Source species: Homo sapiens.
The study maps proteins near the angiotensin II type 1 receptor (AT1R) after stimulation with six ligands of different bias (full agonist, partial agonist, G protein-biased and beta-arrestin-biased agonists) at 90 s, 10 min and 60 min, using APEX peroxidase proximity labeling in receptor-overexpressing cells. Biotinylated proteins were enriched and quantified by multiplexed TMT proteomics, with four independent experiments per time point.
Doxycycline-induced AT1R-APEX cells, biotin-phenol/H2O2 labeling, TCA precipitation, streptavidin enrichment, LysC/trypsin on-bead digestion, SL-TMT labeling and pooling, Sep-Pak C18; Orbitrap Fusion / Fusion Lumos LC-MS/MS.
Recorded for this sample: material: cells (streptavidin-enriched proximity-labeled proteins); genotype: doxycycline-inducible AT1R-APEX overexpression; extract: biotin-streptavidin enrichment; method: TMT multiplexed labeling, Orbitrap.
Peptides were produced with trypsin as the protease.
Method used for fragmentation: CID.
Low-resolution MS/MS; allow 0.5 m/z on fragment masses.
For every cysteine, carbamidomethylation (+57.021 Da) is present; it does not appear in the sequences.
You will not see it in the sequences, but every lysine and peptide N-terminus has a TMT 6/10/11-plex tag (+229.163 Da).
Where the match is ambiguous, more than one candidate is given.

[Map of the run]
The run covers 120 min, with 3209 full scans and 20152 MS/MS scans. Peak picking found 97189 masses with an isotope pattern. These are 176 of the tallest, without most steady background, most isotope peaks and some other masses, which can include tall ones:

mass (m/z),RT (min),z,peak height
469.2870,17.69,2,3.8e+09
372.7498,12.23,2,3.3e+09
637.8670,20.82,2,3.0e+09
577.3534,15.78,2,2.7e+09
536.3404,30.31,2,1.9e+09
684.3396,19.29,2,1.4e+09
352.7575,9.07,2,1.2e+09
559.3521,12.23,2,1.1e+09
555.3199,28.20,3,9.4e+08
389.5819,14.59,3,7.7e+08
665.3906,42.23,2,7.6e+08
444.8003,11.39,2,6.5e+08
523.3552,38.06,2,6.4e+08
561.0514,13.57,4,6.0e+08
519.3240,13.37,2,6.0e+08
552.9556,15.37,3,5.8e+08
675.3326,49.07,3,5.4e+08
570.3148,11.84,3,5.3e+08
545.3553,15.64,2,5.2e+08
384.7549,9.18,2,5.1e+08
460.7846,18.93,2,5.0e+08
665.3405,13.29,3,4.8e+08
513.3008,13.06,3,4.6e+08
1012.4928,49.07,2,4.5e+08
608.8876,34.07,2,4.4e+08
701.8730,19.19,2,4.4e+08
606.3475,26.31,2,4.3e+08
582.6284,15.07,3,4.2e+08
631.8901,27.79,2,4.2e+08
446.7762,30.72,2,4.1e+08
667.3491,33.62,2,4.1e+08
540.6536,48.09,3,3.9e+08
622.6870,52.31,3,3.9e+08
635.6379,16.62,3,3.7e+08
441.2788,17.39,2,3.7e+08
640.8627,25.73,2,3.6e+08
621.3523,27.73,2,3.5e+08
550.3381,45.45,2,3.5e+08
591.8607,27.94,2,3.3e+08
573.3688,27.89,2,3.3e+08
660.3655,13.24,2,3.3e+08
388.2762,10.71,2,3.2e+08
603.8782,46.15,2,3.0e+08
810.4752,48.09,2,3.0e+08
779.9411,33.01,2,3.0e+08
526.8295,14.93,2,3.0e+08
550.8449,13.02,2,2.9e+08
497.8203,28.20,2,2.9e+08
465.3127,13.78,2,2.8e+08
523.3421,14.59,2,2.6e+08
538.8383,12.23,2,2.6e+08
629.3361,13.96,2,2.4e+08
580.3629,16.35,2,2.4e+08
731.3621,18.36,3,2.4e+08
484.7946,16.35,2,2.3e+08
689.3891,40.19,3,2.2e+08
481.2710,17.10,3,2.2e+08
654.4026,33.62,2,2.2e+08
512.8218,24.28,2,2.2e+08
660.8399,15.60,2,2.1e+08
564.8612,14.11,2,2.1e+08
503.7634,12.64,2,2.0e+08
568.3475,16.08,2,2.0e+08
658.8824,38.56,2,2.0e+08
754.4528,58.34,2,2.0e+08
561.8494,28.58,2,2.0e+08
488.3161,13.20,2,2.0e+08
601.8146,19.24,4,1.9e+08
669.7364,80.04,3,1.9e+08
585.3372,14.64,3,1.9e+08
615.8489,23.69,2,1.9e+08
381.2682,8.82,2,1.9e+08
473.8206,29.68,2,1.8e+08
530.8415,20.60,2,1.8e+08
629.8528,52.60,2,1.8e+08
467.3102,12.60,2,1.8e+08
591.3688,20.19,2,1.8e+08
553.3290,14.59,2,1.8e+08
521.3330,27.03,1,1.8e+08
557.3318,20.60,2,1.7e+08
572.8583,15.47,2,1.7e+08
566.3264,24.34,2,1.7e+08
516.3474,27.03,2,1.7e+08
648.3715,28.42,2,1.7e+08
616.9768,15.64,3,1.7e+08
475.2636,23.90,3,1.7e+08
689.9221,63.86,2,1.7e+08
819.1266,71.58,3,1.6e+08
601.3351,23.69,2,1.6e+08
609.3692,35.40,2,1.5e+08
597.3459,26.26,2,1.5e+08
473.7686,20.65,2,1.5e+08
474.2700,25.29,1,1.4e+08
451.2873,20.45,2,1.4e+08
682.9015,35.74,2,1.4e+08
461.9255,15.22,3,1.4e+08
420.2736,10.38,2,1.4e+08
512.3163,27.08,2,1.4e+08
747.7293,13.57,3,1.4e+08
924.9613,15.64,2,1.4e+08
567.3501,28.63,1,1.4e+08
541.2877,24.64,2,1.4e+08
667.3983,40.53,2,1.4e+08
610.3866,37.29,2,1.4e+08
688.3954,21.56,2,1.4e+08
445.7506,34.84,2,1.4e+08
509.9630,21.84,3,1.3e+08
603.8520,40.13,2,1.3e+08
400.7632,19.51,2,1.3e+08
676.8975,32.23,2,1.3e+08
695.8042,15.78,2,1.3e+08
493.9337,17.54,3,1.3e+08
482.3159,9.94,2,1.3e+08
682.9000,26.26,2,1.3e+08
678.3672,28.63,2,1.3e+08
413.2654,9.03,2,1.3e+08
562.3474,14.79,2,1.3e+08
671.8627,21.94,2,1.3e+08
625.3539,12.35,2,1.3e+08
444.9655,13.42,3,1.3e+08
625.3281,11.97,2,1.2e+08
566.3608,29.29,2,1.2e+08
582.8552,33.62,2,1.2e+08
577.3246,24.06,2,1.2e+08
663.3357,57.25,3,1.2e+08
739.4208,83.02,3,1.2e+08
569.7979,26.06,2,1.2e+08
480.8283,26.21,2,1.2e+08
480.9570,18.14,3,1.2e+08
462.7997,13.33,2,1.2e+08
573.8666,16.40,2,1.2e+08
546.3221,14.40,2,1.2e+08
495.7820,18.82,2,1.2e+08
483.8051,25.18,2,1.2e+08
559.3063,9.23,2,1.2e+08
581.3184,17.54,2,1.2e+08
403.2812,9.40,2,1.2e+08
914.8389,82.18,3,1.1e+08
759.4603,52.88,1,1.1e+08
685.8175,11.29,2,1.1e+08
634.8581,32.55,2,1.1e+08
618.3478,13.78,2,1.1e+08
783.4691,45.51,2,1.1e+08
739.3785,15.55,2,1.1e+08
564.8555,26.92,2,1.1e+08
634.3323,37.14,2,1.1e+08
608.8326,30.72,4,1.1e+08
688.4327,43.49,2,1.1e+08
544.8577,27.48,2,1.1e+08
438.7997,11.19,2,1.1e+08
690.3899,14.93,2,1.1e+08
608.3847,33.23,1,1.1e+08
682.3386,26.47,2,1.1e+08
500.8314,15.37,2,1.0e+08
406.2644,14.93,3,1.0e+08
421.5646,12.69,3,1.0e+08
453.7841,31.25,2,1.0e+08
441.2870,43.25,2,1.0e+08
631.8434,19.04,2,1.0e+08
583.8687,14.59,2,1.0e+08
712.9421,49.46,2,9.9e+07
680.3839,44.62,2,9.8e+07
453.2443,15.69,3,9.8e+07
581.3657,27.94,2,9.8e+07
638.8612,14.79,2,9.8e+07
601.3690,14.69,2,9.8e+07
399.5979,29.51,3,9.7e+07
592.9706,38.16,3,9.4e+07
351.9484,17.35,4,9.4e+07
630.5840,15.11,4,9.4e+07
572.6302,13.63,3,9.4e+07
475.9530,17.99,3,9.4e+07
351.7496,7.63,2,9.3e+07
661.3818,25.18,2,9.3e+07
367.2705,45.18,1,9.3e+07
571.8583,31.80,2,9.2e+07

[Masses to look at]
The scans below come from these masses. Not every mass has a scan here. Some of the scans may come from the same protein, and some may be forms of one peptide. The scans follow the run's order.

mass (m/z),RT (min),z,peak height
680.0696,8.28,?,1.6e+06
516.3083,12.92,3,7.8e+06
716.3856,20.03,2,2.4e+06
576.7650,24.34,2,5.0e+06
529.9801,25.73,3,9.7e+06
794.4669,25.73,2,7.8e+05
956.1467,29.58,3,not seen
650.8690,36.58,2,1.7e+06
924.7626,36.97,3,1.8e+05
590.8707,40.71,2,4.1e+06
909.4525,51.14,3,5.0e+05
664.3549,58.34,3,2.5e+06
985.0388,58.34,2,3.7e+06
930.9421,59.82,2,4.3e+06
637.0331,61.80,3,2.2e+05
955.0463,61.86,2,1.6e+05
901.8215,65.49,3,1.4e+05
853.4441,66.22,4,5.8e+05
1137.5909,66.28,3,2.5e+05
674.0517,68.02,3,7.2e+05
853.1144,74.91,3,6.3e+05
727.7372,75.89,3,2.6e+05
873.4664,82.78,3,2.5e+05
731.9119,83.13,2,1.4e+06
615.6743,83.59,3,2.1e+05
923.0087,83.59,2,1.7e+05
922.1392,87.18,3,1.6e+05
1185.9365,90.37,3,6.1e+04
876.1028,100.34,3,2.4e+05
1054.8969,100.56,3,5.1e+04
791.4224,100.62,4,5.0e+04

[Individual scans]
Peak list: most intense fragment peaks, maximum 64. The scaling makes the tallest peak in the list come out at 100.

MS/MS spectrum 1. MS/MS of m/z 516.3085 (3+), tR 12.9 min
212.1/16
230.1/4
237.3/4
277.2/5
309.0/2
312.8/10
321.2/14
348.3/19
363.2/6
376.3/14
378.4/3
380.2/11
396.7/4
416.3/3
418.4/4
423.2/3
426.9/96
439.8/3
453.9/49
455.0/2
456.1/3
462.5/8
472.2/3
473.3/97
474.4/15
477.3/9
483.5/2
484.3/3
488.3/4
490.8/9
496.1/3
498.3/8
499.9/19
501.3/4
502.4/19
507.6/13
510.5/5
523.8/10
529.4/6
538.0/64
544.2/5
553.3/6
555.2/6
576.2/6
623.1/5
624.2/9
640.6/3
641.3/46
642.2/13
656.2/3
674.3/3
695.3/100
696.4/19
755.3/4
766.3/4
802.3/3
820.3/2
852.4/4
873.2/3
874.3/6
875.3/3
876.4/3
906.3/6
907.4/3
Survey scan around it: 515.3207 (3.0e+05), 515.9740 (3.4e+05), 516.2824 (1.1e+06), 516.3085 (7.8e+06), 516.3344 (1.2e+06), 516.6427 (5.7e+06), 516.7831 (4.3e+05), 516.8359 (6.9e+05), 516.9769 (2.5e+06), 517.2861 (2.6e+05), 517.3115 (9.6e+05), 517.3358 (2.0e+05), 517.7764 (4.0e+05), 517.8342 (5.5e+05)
What each peak is: 695.3 b5, 473.3 y2, 426.9 y6^2, 538.0 b9^2, 453.9 b7^2, 641.3 y4, 696.4 b5 isotope, 502.4 b8^2, 348.3 b5^2, 474.4 y2 isotope, 321.2 y4^2, 376.3 y1, 642.2 y4 isotope, 312.8 b4^2, 624.2 b4, 553.3 b3, 544.2 y3, 396.7 b6^2, 852.4 y6, 416.3 b2
Peptide call: SVHAAPNPAPK (confidence 0.99)

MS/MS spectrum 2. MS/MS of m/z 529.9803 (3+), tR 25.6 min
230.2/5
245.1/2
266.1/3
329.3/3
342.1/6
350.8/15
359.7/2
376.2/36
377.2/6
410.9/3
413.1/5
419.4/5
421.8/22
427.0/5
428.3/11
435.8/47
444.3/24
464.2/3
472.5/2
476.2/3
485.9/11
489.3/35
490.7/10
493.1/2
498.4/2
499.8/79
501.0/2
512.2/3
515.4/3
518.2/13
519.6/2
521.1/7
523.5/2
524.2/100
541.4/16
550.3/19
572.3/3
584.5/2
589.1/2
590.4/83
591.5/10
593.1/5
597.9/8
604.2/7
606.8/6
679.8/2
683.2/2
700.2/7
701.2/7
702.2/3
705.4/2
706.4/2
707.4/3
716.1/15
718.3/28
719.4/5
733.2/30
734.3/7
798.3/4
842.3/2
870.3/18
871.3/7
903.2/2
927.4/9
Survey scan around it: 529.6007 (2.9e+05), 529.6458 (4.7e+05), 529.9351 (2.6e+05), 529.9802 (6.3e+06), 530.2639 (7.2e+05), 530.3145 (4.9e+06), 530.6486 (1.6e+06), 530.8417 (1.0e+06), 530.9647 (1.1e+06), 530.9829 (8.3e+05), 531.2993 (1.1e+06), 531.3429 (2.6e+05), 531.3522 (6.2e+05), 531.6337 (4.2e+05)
What each peak is: 524.2 parent-18^3, 590.4 y3, 499.8 b6^2, 435.8 b5^2, 376.2 y1, 489.3 y2, 733.2 b4, 718.3 y4, 550.3 b7^2, 870.3 b5, 541.4 b7-18^2, 350.8 y4-18^2, 428.3 y5^2, 490.7 b6-18^2, 591.5 y3 isotope, 597.9 b8-18^2, 734.3 b4 isotope, 604.2 b3, 871.3 b5 isotope, 606.8 b8^2, 377.2 y1 isotope, 719.4 y4 isotope, 476.2 b2, 329.3 b1, 572.3 y3-18, 359.7 y4^2
Peptide call: VFQEHQTLK (confidence 0.99)

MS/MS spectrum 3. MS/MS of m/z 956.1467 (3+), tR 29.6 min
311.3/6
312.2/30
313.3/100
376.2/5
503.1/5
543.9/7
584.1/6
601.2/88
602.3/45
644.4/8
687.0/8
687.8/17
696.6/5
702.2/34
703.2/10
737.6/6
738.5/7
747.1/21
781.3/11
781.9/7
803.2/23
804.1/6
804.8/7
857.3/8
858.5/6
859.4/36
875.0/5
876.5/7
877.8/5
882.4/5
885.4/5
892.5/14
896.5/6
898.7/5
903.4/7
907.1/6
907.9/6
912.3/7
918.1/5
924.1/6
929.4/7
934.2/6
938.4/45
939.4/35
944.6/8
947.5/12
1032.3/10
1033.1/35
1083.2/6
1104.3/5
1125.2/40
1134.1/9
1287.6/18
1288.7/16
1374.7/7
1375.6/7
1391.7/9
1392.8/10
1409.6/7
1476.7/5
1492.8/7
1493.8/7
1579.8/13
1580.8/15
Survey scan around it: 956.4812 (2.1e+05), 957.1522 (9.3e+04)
What each peak is: 601.2 y5, 602.3 y5 isotope, 859.4 b7, 702.2 y6, 803.2 y7, 747.1 b14^2, 1287.6 y12, 687.8 y13^2, 1288.7 y12 isotope, 1580.8 b15 isotope, 1579.8 b15, 781.3 b15-18^2, 703.2 y6 isotope, 1032.3 b20^2, 1392.8 b13 isotope, 1391.7 b13, 1134.1 b22^2, 644.4 y12^2, 1374.7 y13, 1493.8 b14 isotope, 1375.6 y13 isotope, 1492.8 b14, 804.1 y7 isotope, 584.1 y5-17, 1104.3 b10, 885.4 y8-17
Peptide call: APLSSSSSSASSITSPSSNVTTPNSQR (confidence 0.90)

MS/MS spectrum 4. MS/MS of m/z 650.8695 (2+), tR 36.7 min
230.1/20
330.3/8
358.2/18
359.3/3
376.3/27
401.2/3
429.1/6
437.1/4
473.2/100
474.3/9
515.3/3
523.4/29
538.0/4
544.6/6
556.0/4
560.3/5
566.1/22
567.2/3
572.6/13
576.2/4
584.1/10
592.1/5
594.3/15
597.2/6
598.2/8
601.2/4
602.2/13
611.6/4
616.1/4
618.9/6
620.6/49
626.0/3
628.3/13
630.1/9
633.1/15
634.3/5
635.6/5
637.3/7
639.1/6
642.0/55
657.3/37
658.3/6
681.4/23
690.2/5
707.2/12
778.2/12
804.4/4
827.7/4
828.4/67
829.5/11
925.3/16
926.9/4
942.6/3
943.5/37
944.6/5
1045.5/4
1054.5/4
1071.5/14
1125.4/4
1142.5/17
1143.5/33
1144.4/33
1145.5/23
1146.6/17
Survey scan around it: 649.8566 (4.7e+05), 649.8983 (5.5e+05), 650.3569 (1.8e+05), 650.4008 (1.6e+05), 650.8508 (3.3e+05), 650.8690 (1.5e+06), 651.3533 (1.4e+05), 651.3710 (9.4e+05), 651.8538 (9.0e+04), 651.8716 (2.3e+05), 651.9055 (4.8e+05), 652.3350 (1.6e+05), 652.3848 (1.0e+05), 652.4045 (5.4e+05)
What each peak is: 473.2 b2, 828.4 y5, 642.0 parent-18^2, 943.5 y6, 523.4 y2, 376.3 y1, 681.4 y4, 358.2 b1, 594.3 y3, 602.2 b3-18, 778.2 b5, 707.2 b4, 829.5 y5 isotope, 474.3 b2 isotope, 330.3 a1, 944.6 y6 isotope, 690.2 b4-17, 576.2 y3-18
Peptide call: QDFSAFK (confidence 0.99)

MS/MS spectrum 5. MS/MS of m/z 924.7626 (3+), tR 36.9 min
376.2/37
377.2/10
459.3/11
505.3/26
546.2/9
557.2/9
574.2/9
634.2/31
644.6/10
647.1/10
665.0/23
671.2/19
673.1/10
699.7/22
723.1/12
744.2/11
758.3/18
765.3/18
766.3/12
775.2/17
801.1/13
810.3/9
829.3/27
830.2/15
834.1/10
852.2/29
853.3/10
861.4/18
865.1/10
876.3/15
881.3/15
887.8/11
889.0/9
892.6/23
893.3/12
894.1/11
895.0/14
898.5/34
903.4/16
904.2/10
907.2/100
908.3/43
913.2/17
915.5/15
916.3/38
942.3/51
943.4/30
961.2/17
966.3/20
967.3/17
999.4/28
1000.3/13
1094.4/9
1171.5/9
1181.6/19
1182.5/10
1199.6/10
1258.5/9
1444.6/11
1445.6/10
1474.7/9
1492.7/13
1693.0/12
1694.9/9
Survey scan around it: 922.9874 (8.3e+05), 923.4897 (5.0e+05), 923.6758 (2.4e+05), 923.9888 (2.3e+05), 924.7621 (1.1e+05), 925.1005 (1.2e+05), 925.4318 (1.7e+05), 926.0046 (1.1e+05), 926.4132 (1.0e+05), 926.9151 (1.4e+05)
What each peak is: 907.2 y15-17^2 or y15-18^2, 942.3 b7, 916.3 y15^2, 376.2 y1, 634.2 y3, 943.4 b7 isotope, 999.4 b8, 829.3 b6, 505.3 y2, 665.0 y9^2, 966.3 y6, 671.2 b4, 1181.6 y8, 758.3 b5 or y11^2, 765.3 y4, 961.2 b17^2, 830.2 b6 isotope, 895.0 b16-18^2, 1000.3 b8 isotope, 887.8 y14^2, 1444.6 b13, 377.2 y1 isotope, 1445.6 b13 isotope, 1182.5 y8 isotope, 1171.5 b10, 1094.4 y7, 1258.5 b11
Peptide call: NDPDSALGN[Deamidated]GSGEFSQNSMEEK (confidence 0.80)

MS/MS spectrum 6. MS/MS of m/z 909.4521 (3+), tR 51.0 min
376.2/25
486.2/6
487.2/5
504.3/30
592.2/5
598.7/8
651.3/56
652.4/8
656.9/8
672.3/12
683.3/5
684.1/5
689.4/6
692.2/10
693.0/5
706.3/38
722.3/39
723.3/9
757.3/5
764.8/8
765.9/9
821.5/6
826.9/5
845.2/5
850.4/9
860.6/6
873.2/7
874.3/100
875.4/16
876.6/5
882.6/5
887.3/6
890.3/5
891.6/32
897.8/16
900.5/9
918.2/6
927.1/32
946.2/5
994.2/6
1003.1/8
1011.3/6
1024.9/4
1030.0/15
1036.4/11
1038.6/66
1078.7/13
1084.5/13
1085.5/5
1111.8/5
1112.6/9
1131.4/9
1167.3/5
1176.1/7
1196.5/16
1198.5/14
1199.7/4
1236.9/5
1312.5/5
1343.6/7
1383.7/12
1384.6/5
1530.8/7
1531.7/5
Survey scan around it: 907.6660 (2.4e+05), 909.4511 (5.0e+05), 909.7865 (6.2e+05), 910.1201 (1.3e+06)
What each peak is: 874.3 b6, 1038.6 b18^2, 651.3 y3, 722.3 y4, 706.3 b4, 927.1 y15^2, 504.3 y2, 376.2 y1, 875.4 b6 isotope, 1196.5 y8, 1198.5 b9 or y20^2, 1084.5 b8, 672.3 y9^2, 1383.7 b12, 1036.4 y7, 692.2 b12^2, 723.3 y4 isotope, 765.9 b13^2, 850.4 y5, 656.9 b11^2, 1003.1 b17^2, 598.7 y8^2, 652.4 y3 isotope, 764.8 y12^2, 1530.8 b13, 1343.6 y9, 1176.1 b20^2, 683.3 b12-18^2, 592.2 b3, 1531.7 b13 isotope, 1312.5 b11, 1085.5 b8 isotope, 1384.6 b12 isotope
Peptide call: TCTNPAPLNGGAFCEGQAFQK (confidence 0.99)

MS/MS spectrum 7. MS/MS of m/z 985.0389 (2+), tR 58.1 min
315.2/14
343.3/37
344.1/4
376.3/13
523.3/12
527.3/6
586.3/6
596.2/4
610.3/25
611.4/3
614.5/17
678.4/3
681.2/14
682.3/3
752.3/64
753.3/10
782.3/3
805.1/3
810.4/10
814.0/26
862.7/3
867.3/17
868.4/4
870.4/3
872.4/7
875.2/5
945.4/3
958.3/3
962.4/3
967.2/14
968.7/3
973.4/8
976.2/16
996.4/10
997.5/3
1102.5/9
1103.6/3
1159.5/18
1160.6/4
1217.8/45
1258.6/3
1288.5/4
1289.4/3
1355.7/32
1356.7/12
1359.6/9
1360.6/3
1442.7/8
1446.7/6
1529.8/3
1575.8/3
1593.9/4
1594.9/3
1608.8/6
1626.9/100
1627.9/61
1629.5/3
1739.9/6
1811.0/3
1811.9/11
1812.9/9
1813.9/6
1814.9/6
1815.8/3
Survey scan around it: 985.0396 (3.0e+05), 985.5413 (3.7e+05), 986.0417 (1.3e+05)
What each peak is: 1626.9 y13, 752.3 y5, 1627.9 y13 isotope, 1217.8 b9, 343.3 b1, 1355.7 y10, 814.0 y13^2, 610.3 y3, 1159.5 y8, 867.3 y6, 614.5 b4, 976.2 parent-18^2, 315.2 a1, 681.2 y4, 376.3 y1, 523.3 y2, 1356.7 y10 isotope, 753.3 y5 isotope, 996.4 y7, 810.4 b6, 1359.6 b11, 1102.5 b8, 973.4 b7, 1442.7 y11, 1608.8 y13-18, 527.3 b3, 586.3 a4, 1446.7 b12, 1288.5 b10, 596.2 b4-18, 1160.6 y8 isotope, 1593.9 b13, 868.4 y6 isotope, 678.4 y10^2, 782.3 a6, 1575.8 b13-18, 1258.6 y9, 1529.8 y12, 1594.9 b13 isotope, 611.4 y3 isotope, 682.3 y4 isotope, 1289.4 b10 isotope, 997.5 y7 isotope, 1103.6 b8 isotope, 1360.6 b11 isotope
Peptide call: LPSSPVYEDAASFK (confidence 0.99)

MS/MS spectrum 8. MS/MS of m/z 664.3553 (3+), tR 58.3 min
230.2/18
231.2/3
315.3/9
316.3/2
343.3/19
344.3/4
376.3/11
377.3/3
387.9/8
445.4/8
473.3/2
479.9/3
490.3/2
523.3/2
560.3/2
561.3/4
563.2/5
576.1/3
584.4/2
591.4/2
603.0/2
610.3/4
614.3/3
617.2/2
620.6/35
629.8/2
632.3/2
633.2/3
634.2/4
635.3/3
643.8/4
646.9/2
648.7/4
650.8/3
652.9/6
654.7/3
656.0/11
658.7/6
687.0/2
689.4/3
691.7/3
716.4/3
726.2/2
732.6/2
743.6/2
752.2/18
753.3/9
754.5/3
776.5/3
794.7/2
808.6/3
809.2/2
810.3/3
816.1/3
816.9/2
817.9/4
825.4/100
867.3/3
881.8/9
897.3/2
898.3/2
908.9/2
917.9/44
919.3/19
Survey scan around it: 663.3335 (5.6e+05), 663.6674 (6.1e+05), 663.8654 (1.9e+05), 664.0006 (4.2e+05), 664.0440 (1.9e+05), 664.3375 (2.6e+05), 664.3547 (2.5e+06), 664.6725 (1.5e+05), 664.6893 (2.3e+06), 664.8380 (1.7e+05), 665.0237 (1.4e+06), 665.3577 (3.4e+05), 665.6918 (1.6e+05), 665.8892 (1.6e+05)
Compared with scan 7, this peptide measures about 21.98 Da heavier. Shared peaks include scan 7's b1, b4, y1, y2, y3, y5 and y6. Shifted by that mass, divided by the ion's charge: that scan's y13^2 to 825.4.
What each peak is: 825.4 y13^2, 620.6 b9^2, 343.3 b1, 752.2 y5, 376.3 y1, 656.0 b10^2, 753.3 y5 isotope, 315.3 a1, 610.3 y3, 377.3 y1 isotope, 614.3 b4, 867.3 y6, 523.3 y2
Peptide call: LPSSPVYEDAASFK, carrying a sodium ion in place of a proton (+21.982 Da) at an undetermined site (confidence 0.90)

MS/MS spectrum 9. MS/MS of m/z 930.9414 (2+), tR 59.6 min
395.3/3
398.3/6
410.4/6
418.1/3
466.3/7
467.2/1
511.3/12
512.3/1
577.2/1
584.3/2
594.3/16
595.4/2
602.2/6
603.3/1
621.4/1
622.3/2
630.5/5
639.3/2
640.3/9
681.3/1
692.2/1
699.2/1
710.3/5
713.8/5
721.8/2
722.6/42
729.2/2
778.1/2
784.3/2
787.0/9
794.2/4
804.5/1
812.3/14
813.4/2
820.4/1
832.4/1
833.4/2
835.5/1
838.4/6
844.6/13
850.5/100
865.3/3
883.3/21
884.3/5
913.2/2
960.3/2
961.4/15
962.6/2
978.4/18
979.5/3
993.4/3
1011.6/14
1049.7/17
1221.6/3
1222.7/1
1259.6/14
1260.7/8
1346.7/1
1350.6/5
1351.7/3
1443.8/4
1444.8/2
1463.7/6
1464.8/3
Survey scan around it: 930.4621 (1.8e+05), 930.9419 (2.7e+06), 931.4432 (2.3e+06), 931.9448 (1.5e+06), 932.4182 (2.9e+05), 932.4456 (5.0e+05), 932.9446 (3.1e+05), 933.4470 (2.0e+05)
What each peak is: nothing assigned
Peptide call: unidentified

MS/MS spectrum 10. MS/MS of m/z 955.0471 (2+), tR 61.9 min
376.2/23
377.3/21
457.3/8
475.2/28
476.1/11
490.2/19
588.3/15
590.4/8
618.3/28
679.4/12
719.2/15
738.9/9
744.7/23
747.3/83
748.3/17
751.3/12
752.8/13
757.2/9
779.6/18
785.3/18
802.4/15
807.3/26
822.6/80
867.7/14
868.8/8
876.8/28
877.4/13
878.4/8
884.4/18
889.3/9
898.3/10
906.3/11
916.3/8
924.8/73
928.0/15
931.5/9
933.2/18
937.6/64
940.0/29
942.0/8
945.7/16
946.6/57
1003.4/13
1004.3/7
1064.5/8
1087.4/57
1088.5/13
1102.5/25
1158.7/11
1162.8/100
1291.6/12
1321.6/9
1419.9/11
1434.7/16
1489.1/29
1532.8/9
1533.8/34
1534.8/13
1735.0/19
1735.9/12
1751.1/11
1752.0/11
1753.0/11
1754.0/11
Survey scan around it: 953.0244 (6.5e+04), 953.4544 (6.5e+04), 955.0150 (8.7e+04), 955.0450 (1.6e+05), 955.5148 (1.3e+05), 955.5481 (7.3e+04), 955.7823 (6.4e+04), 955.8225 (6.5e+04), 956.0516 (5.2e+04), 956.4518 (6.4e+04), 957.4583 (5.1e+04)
What each peak is: 1162.8 y8, 747.3 b4, 822.6 y5, 937.6 y6, 1087.4 b7, 1533.8 b11, 618.3 b3, 475.2 y2, 376.2 y1, 490.2 b2, 748.3 b4 isotope, 1434.7 b10, 588.3 y3, 1534.8 b11 isotope, 1088.5 b7 isotope, 1291.6 y9, 751.3 y4, 1419.9 y10, 476.1 y2 isotope, 1158.7 b8, 1532.8 y11, 1321.6 b9, 457.3 y2-18, 590.4 a3
Peptide call: FLQEPQDAYIVK (confidence 0.99)

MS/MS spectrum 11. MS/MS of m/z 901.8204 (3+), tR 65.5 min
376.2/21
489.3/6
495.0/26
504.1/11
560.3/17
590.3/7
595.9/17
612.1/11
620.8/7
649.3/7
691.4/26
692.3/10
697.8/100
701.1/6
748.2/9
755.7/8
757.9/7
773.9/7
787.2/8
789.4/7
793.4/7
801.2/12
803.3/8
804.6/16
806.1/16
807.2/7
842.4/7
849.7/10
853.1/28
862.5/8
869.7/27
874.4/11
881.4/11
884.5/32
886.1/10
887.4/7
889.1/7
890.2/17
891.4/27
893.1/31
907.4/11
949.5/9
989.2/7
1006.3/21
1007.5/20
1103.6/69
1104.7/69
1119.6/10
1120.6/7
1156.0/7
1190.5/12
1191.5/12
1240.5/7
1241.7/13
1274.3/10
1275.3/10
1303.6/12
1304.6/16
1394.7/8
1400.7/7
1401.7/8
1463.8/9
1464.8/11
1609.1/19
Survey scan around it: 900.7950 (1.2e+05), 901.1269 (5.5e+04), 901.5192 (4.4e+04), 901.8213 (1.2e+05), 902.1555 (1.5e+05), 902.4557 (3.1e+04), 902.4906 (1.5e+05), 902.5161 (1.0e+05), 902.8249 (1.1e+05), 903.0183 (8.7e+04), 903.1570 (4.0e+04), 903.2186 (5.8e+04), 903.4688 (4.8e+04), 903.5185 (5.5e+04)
What each peak is: 1103.6 y8, 891.4 y6, 691.4 y4 or b5, 376.2 y1, 1006.3 b8 or y7, 595.9 b10^2, 804.6 y5, 806.1 b6, 1190.5 b10, 1303.6 b11, 801.2 b13^2, 907.4 b7, 1119.6 b9, 849.7 y13^2 or b14^2, 1463.8 b12, 949.5 y15^2, 807.2 b6 isotope, 590.3 y3, 1240.5 y9, 1400.7 y10, 793.4 y12^2, 1120.6 b9 isotope, 620.8 y9^2, 489.3 y2, 701.1 y10^2
Peptide call: ATTMGDTVLAICHPDSITTIK (confidence 0.99)

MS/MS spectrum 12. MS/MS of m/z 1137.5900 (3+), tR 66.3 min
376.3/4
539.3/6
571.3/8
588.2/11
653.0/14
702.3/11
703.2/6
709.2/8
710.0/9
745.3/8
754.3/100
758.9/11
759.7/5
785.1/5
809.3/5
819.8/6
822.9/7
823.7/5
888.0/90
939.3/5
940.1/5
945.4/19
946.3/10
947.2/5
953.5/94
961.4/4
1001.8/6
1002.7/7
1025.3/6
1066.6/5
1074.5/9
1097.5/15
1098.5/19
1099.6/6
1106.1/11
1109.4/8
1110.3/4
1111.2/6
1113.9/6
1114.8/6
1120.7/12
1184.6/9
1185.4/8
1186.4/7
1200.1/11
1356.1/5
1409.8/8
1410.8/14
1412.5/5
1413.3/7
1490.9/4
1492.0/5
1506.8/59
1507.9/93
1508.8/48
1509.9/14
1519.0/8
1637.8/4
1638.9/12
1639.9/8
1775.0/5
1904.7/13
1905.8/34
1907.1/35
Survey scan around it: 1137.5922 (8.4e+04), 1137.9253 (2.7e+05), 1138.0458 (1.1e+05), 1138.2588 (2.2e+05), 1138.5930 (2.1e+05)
What each peak is: 754.3 y11^2, 888.0 b14^2, 1506.8 y11, 945.4 b7, 1097.5 y7, 653.0 b10^2, 1904.7 b15, 702.3 y3, 758.9 b12^2, 588.2 b4, 946.3 b7 isotope, 1184.6 y8, 1409.8 y10, 709.2 b11^2, 822.9 b13^2, 1113.9 b18^2, 539.3 y2, 703.2 y3 isotope, 1637.8 y12
Peptide call: VSGDYGHPVYIVQEMPPQSPANIYYK (confidence 0.99)

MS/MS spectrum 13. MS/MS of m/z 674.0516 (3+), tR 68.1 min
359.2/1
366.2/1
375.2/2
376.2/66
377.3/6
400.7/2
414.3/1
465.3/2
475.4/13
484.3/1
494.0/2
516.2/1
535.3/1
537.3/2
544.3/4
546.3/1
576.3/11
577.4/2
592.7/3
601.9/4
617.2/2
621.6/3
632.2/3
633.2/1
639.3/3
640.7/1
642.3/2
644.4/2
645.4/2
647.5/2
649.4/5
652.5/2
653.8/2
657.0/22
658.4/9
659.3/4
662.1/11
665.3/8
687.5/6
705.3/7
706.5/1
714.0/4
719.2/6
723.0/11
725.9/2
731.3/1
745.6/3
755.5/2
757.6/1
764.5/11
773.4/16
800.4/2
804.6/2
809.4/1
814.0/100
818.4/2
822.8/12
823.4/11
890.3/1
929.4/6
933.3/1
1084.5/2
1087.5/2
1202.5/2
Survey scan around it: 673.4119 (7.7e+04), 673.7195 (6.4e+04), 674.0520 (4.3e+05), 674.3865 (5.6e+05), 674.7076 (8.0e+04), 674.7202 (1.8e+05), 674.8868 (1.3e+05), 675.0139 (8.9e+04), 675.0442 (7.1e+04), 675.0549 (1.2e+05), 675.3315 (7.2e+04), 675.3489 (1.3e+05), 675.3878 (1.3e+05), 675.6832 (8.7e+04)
What each peak is: 814.0 b14-18^2, 376.2 y1, 773.4 b13^2, 475.4 y2, 822.8 b14^2, 764.5 b13-18^2, 576.3 y3, 723.0 b12^2, 658.4 b11^2, 705.3 y4, 719.2 b5, 377.3 y1 isotope, 929.4 b7, 649.4 b11-18^2, 601.9 b10^2, 544.3 b9^2, 632.2 b4, 592.7 b10-18^2, 1202.5 b10, 537.3 y8-18^2, 800.4 y5-18, 642.3 y10-18^2, 577.4 y3 isotope, 1087.5 b9, 633.2 b4 isotope, 706.5 y4 isotope
Peptide call: LASMSPIGTDLETVK (confidence 0.99)

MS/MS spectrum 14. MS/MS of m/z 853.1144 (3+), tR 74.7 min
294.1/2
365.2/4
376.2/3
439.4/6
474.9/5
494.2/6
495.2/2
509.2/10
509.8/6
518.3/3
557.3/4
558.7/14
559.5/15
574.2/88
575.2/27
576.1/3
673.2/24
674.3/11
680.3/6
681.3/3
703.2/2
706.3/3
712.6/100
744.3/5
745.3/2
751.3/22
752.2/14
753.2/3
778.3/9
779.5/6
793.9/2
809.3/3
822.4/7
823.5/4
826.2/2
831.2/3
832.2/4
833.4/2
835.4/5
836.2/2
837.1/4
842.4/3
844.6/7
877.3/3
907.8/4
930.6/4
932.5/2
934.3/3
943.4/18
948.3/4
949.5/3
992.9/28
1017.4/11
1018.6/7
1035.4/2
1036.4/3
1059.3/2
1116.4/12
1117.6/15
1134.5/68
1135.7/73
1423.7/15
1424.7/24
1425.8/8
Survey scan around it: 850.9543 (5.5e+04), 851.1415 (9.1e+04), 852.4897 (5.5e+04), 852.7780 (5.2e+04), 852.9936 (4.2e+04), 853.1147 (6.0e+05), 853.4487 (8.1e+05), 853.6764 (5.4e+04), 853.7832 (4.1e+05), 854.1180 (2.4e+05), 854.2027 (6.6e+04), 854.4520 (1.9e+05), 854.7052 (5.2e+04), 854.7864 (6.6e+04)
What each peak is: 712.6 y13^2, 574.2 y5, 1134.5 b9, 992.9 b17^2, 575.2 y5 isotope, 673.2 y6, 943.4 b16^2, 1423.7 y13, 1116.4 b9-18, 1017.4 b8-18, 674.3 y6 isotope, 778.3 b5, 779.5 b5 isotope, 744.3 y7, 948.3 b7, 877.3 b6, 745.3 y7 isotope, 1035.4 b8, 1059.3 y9
Peptide call: AQSFDVASVPPVAEWAVPQSSR (confidence 0.90)

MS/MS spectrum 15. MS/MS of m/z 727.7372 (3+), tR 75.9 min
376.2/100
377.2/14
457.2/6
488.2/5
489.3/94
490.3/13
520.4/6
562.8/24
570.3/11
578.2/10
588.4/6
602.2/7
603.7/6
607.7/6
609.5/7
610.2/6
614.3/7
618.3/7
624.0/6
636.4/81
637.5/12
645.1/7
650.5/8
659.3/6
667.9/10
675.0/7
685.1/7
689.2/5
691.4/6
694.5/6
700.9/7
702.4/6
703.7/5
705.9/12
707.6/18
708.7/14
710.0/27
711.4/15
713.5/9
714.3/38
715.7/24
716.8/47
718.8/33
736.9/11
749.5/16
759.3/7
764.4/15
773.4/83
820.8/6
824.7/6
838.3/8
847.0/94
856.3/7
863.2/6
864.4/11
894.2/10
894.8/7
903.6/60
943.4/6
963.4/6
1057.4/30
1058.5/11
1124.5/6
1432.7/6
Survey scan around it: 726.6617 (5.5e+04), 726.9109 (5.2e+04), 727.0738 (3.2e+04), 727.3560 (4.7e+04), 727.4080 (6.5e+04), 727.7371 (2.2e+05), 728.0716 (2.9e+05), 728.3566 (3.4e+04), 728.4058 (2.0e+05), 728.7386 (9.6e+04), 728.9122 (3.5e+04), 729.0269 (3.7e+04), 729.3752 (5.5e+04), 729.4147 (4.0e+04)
What each peak is: 376.2 y1, 489.3 y2, 847.0 b13^2, 773.4 b12^2, 636.4 y3, 903.6 b14^2, 716.8 b11^2, 714.3 a5, 1057.4 b8, 562.8 y7^2, 749.5 y4, 711.4 y10-18^2, 764.4 b12-18^2, 377.2 y1 isotope, 490.3 y2 isotope, 637.5 y3 isotope, 864.4 y5, 1058.5 b8 isotope, 570.3 b3, 578.2 b9^2, 650.5 b10-18^2, 856.3 b6, 618.3 y3-18, 1124.5 y7, 659.3 b10^2, 457.2 b2, 943.4 b7, 1432.7 b11
Peptide call: QVLDGNSNPYDIFLK (confidence 0.99)

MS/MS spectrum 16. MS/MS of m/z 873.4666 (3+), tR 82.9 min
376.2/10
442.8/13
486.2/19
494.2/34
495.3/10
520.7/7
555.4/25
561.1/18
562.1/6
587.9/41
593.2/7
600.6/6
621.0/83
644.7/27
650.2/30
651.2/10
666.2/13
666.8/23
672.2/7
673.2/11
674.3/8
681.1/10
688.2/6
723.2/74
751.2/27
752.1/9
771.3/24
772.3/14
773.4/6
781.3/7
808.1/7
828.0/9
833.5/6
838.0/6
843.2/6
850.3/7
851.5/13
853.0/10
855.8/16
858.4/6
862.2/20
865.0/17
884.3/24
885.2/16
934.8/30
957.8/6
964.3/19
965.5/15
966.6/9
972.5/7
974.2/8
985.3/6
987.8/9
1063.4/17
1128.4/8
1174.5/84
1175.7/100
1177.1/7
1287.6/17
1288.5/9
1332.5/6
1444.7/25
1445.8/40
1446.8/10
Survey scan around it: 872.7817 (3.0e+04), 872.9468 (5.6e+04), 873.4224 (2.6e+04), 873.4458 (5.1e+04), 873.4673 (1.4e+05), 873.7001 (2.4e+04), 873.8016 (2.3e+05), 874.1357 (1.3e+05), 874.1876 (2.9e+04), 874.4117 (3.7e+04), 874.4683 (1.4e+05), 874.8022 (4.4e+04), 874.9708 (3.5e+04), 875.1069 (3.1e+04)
What each peak is: 1174.5 y11, 723.2 b11^2, 587.9 y11^2, 494.2 y4, 650.2 y6, 934.8 b15^2, 644.7 y12^2, 751.2 y7, 1444.7 b11, 771.3 b5, 486.2 b7^2, 964.3 y9, 1287.6 y12, 1063.4 b18^2, 772.3 b5 isotope, 442.8 b6^2, 376.2 y7^2, 651.2 y6 isotope, 495.3 y4 isotope, 828.0 b13^2, 752.1 y7 isotope, 1288.5 y12 isotope, 974.2 y18^2, 593.2 y5, 781.3 y14^2, 850.3 y8, 672.2 b4
Peptide call: QDAQVISSCIIPINVTGVGFDR (confidence 0.99)

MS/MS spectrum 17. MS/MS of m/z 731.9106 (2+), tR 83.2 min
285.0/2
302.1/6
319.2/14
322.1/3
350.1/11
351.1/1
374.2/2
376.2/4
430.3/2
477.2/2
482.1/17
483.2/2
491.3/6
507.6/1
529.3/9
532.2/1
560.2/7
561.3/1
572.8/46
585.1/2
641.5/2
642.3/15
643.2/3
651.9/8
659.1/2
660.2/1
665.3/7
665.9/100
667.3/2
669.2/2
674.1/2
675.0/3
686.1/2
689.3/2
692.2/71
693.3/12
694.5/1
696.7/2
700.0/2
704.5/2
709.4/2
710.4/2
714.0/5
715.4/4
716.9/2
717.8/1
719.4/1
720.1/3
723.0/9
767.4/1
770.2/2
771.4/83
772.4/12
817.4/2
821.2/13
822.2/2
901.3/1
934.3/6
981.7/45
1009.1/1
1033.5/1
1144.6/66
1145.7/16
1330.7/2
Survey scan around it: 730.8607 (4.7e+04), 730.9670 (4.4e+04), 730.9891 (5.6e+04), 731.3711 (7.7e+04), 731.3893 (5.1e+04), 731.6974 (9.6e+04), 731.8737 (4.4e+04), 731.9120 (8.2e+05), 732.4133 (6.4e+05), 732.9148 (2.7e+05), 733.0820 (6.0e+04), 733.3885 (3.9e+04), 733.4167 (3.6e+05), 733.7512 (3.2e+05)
What each peak is: 771.4 b5, 692.2 y5, 1144.6 b8, 981.7 b7, 482.1 y3, 1145.7 b8 isotope, 642.3 b4, 319.2 y2, 821.2 y6, 693.3 y5 isotope, 772.4 b5 isotope, 529.3 b3, 723.0 parent-18^2, 302.1 y2-17, 934.3 y7, 643.2 b4 isotope, 822.2 y6 isotope, 430.3 b2, 1330.7 b9, 483.2 y3 isotope
Peptide call: SIVLEPIYWN (confidence 0.99)

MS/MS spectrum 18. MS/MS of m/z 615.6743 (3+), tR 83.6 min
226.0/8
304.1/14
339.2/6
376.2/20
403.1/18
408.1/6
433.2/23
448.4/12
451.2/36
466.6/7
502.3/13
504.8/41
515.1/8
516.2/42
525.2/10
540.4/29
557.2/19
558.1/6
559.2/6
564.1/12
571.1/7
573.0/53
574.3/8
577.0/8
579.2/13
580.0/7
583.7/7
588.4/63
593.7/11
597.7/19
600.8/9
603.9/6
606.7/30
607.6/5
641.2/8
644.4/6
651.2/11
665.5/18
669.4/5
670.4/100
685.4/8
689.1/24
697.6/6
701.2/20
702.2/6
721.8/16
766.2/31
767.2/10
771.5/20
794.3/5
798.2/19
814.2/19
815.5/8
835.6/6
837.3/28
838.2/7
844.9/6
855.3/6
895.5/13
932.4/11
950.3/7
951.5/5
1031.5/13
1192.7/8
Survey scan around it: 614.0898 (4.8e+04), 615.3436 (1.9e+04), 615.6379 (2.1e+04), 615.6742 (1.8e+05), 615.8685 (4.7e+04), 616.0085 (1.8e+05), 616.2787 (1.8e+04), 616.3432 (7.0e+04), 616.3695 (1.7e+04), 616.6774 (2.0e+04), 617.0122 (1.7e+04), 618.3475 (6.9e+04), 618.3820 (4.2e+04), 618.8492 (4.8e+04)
What each peak is: 670.4 b4, 588.4 y10^2, 504.8 b7^2, 451.2 y3, 766.2 y6, 837.3 y7, 689.1 b11-18^2, 433.2 y3-18, 771.5 b12^2, 597.7 b9^2, 557.2 b3, 304.1 y2, 895.5 b6, 448.4 b6^2, 564.1 y4, 651.2 y5, 767.2 y6 isotope, 226.0 y3^2, 950.3 y8, 838.2 y7 isotope, 558.1 b3 isotope, 951.5 y8 isotope
Peptide call: NVNIPQLADSLFER (confidence 0.99)

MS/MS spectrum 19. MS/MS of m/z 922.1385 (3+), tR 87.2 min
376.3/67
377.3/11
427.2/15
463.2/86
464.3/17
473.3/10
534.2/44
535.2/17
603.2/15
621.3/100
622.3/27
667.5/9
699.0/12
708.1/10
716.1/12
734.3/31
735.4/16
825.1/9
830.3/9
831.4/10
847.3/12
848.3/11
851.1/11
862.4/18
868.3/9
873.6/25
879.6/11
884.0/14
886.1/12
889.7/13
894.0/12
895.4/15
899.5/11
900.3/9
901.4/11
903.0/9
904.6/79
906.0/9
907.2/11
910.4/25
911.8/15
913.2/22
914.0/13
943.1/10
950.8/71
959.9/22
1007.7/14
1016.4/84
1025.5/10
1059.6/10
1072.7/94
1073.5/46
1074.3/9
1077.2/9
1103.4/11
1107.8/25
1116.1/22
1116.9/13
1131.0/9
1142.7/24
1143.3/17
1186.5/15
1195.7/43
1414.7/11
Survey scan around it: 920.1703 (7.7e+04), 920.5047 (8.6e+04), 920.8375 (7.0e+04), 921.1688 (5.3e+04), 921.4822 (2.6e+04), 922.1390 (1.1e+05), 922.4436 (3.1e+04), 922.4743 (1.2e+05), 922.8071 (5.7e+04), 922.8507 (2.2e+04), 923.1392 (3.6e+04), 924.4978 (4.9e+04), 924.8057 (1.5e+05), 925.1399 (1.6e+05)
What each peak is: 621.3 y4, 1072.7 b17^2, 463.2 y2, 1016.4 b16^2, 376.3 y1, 534.2 y3, 734.3 y5, 622.3 y4 isotope, 873.6 b13^2, 1142.7 b19-18^2, 1116.1 b18^2, 464.3 y2 isotope, 535.2 y3 isotope, 735.4 y5 isotope, 603.2 y4-18 or y9^2, 377.3 y1 isotope
Peptide call: NGANCNLEDLDNWTALISASK (confidence 0.90)

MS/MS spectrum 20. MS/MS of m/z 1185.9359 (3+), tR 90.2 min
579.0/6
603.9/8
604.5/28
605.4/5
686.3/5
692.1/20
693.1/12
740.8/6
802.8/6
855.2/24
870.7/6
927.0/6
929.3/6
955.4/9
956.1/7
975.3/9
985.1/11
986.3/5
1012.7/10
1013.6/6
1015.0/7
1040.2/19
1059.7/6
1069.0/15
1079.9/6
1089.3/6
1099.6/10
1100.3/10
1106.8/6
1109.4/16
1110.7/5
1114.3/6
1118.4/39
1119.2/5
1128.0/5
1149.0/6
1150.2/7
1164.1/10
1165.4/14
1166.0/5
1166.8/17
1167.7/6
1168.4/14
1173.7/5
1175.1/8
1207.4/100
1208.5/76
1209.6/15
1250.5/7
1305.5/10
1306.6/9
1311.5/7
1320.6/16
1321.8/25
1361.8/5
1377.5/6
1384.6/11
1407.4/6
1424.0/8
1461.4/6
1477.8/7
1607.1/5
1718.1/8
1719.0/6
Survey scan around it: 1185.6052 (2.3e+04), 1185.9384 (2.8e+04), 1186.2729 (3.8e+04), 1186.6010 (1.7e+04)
What each peak is: 1207.4 y11, 1208.5 y11 isotope, 1118.4 b22^2, 604.5 y11^2, 855.2 y7, 692.1 y6, 1040.2 b20^2, 1320.6 y12, 1069.0 b21^2, 693.1 y6 isotope, 1099.6 b9, 955.4 b7, 1175.1 b23^2, 927.0 b18^2
Peptide call: VYSSSTTGSGPGLADGADLLGVLPPGTYPSDFAR isolated at M+1 (confidence 0.90)

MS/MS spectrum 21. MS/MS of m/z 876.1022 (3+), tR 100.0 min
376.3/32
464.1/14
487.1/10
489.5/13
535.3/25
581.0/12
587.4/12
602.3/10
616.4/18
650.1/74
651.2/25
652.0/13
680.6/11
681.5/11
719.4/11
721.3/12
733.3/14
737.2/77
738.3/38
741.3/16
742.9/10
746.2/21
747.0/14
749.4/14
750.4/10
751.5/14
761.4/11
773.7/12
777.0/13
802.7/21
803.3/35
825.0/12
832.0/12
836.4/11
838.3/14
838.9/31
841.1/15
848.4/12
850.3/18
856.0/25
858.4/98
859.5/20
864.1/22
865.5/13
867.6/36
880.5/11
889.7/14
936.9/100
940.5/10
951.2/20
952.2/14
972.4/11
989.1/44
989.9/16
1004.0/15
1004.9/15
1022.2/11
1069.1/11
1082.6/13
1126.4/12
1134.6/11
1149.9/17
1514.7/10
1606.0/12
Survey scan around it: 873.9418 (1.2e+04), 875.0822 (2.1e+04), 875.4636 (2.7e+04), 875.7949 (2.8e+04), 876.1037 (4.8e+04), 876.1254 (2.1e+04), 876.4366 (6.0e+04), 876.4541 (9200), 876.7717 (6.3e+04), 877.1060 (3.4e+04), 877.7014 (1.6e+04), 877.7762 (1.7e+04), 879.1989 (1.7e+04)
What each peak is: 737.2 y6, 650.1 y5, 989.1 b18^2, 738.3 y6 isotope, 803.3 b14^2, 838.9 b15^2, 535.3 y4, 651.2 y5 isotope, 951.2 y8, 850.3 y7, 616.4 b4 or b11^2, 464.1 y3, 952.2 y8 isotope, 825.0 y15-18^2, 1022.2 y9
Peptide call: LSSVGGETSLAEMIATLSDACER (confidence 0.90)

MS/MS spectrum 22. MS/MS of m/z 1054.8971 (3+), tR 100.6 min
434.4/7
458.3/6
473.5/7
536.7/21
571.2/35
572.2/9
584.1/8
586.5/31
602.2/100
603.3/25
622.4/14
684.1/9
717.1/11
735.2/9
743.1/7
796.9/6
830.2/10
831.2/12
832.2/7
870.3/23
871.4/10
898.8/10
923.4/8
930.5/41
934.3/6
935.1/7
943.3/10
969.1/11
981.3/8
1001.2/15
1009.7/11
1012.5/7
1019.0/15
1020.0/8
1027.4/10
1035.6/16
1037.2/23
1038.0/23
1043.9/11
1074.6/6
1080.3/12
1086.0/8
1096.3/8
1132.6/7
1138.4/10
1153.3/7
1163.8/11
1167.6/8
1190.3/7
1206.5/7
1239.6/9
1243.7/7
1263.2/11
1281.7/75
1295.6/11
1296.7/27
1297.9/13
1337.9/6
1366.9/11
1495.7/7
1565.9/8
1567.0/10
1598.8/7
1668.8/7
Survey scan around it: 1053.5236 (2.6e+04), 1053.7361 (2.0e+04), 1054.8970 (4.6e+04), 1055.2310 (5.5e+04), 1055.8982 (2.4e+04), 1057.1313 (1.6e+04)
What each peak is: 602.2 y6, 1281.7 b23^2, 571.2 b3, 586.5 b9^2, 1296.7 y26^2, 603.3 y6 isotope, 870.3 b6, 536.7 b8^2, 1001.2 b7, 1080.3 y10, 717.1 y7, 1295.6 y13, 943.3 y9, 830.2 y8, 871.4 b6 isotope, 898.8 b15^2, 572.2 b3 isotope, 684.1 y14^2, 1167.6 b21^2, 584.1 y6-18, 1153.3 b9-18, 1668.8 b14, 458.3 b2
Peptide call: DLLPSDMAVALLEAQAGTGHIIDPATSAR (confidence 0.99)

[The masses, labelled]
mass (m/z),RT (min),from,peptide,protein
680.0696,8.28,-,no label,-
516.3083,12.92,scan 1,SVHAAPNPAPK,COBLL1
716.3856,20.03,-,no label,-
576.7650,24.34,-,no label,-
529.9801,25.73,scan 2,VFQEHQTLK,CTTN
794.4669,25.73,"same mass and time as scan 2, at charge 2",VFQEHQTLK,CTTN
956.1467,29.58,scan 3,APLSSSSSSASSITSPSSNVTTPNSQR,NHS
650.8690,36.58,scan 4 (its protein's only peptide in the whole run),QDFSAFK,CNNM2 (rests on one peptide)
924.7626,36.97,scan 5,NDPDSALGN[Deamidated]GSGEFSQNSMEEK (uncertain),"COBLL1, if the peptide is right"
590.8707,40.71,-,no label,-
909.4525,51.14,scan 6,TCTNPAPLNGGAFCEGQAFQK,UNC5B
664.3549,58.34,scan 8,LPSSPVYEDAASFK with a sodium ion in place of a proton (+21.982 Da) (unlocalised),CTTN
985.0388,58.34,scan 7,LPSSPVYEDAASFK,CTTN
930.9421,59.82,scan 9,no label,-
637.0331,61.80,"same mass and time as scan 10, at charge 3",FLQEPQDAYIVK,UNC5B
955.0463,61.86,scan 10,FLQEPQDAYIVK,UNC5B
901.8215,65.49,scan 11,ATTMGDTVLAICHPDSITTIK,DST
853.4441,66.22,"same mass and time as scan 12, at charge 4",VSGDYGHPVYIVQEMPPQSPANIYYK,EFNB2 (or a close relative)
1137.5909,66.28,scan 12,VSGDYGHPVYIVQEMPPQSPANIYYK,EFNB2 (or a close relative)
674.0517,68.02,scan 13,LASMSPIGTDLETVK,DST
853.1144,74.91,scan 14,AQSFDVASVPPVAEWAVPQSSR,ITSN1
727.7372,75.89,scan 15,QVLDGNSNPYDIFLK,DDR2
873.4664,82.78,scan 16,QDAQVISSCIIPINVTGVGFDR,NHS
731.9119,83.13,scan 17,SIVLEPIYWN,EFNB2
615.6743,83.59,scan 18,NVNIPQLADSLFER,PICALM
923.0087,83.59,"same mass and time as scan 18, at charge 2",NVNIPQLADSLFER,PICALM
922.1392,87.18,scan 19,NGANCNLEDLDNWTALISASK,KIDINS220
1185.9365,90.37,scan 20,VYSSSTTGSGPGLADGADLLGVLPPGTYPSDFAR isolated at M+1,UNC5B
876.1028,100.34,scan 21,LSSVGGETSLAEMIATLSDACER,KIDINS220
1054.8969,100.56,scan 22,DLLPSDMAVALLEAQAGTGHIIDPATSAR,PLEC
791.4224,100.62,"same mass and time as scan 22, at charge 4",DLLPSDMAVALLEAQAGTGHIIDPATSAR,PLEC

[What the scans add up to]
- Scans 2, 7 and 8: 2 peptides of Src substrate cortactin (CTTN, Q14247). These scans cover residues 62-70 and 415-428 of its 550 residues.
- Scans 3 and 16: 2 peptides of Actin remodeling regulator NHS (NHS, Q6T4R5). These scans cover residues 354-375 and 1472-1498 of its 1651 residues.
- Scans 6, 10 and 20: 3 peptides of Netrin receptor UNC5B (UNC5B, Q8IZJ1). These scans cover residues 50-61, 272-292 and 484-517 of its 945 residues.
- Scans 11 and 13: 2 peptides of Dystonin (DST, Q03001). These scans cover residues 6290-6304 and 6982-7002 of its 7570 residues.
- Scans 12 and 17: 2 peptides of Ephrin-B2 (EFNB2, P52799). These scans cover residues 27-36 and 307-332 of its 333 residues. 1 of the peptides could also come from a close relative.
- Scans 19 and 21: 2 peptides of Kinase D-interacting substrate of 220 kDa (KIDINS220, Q9ULH0). These scans cover residues 60-80 and 605-627 of its 1771 residues.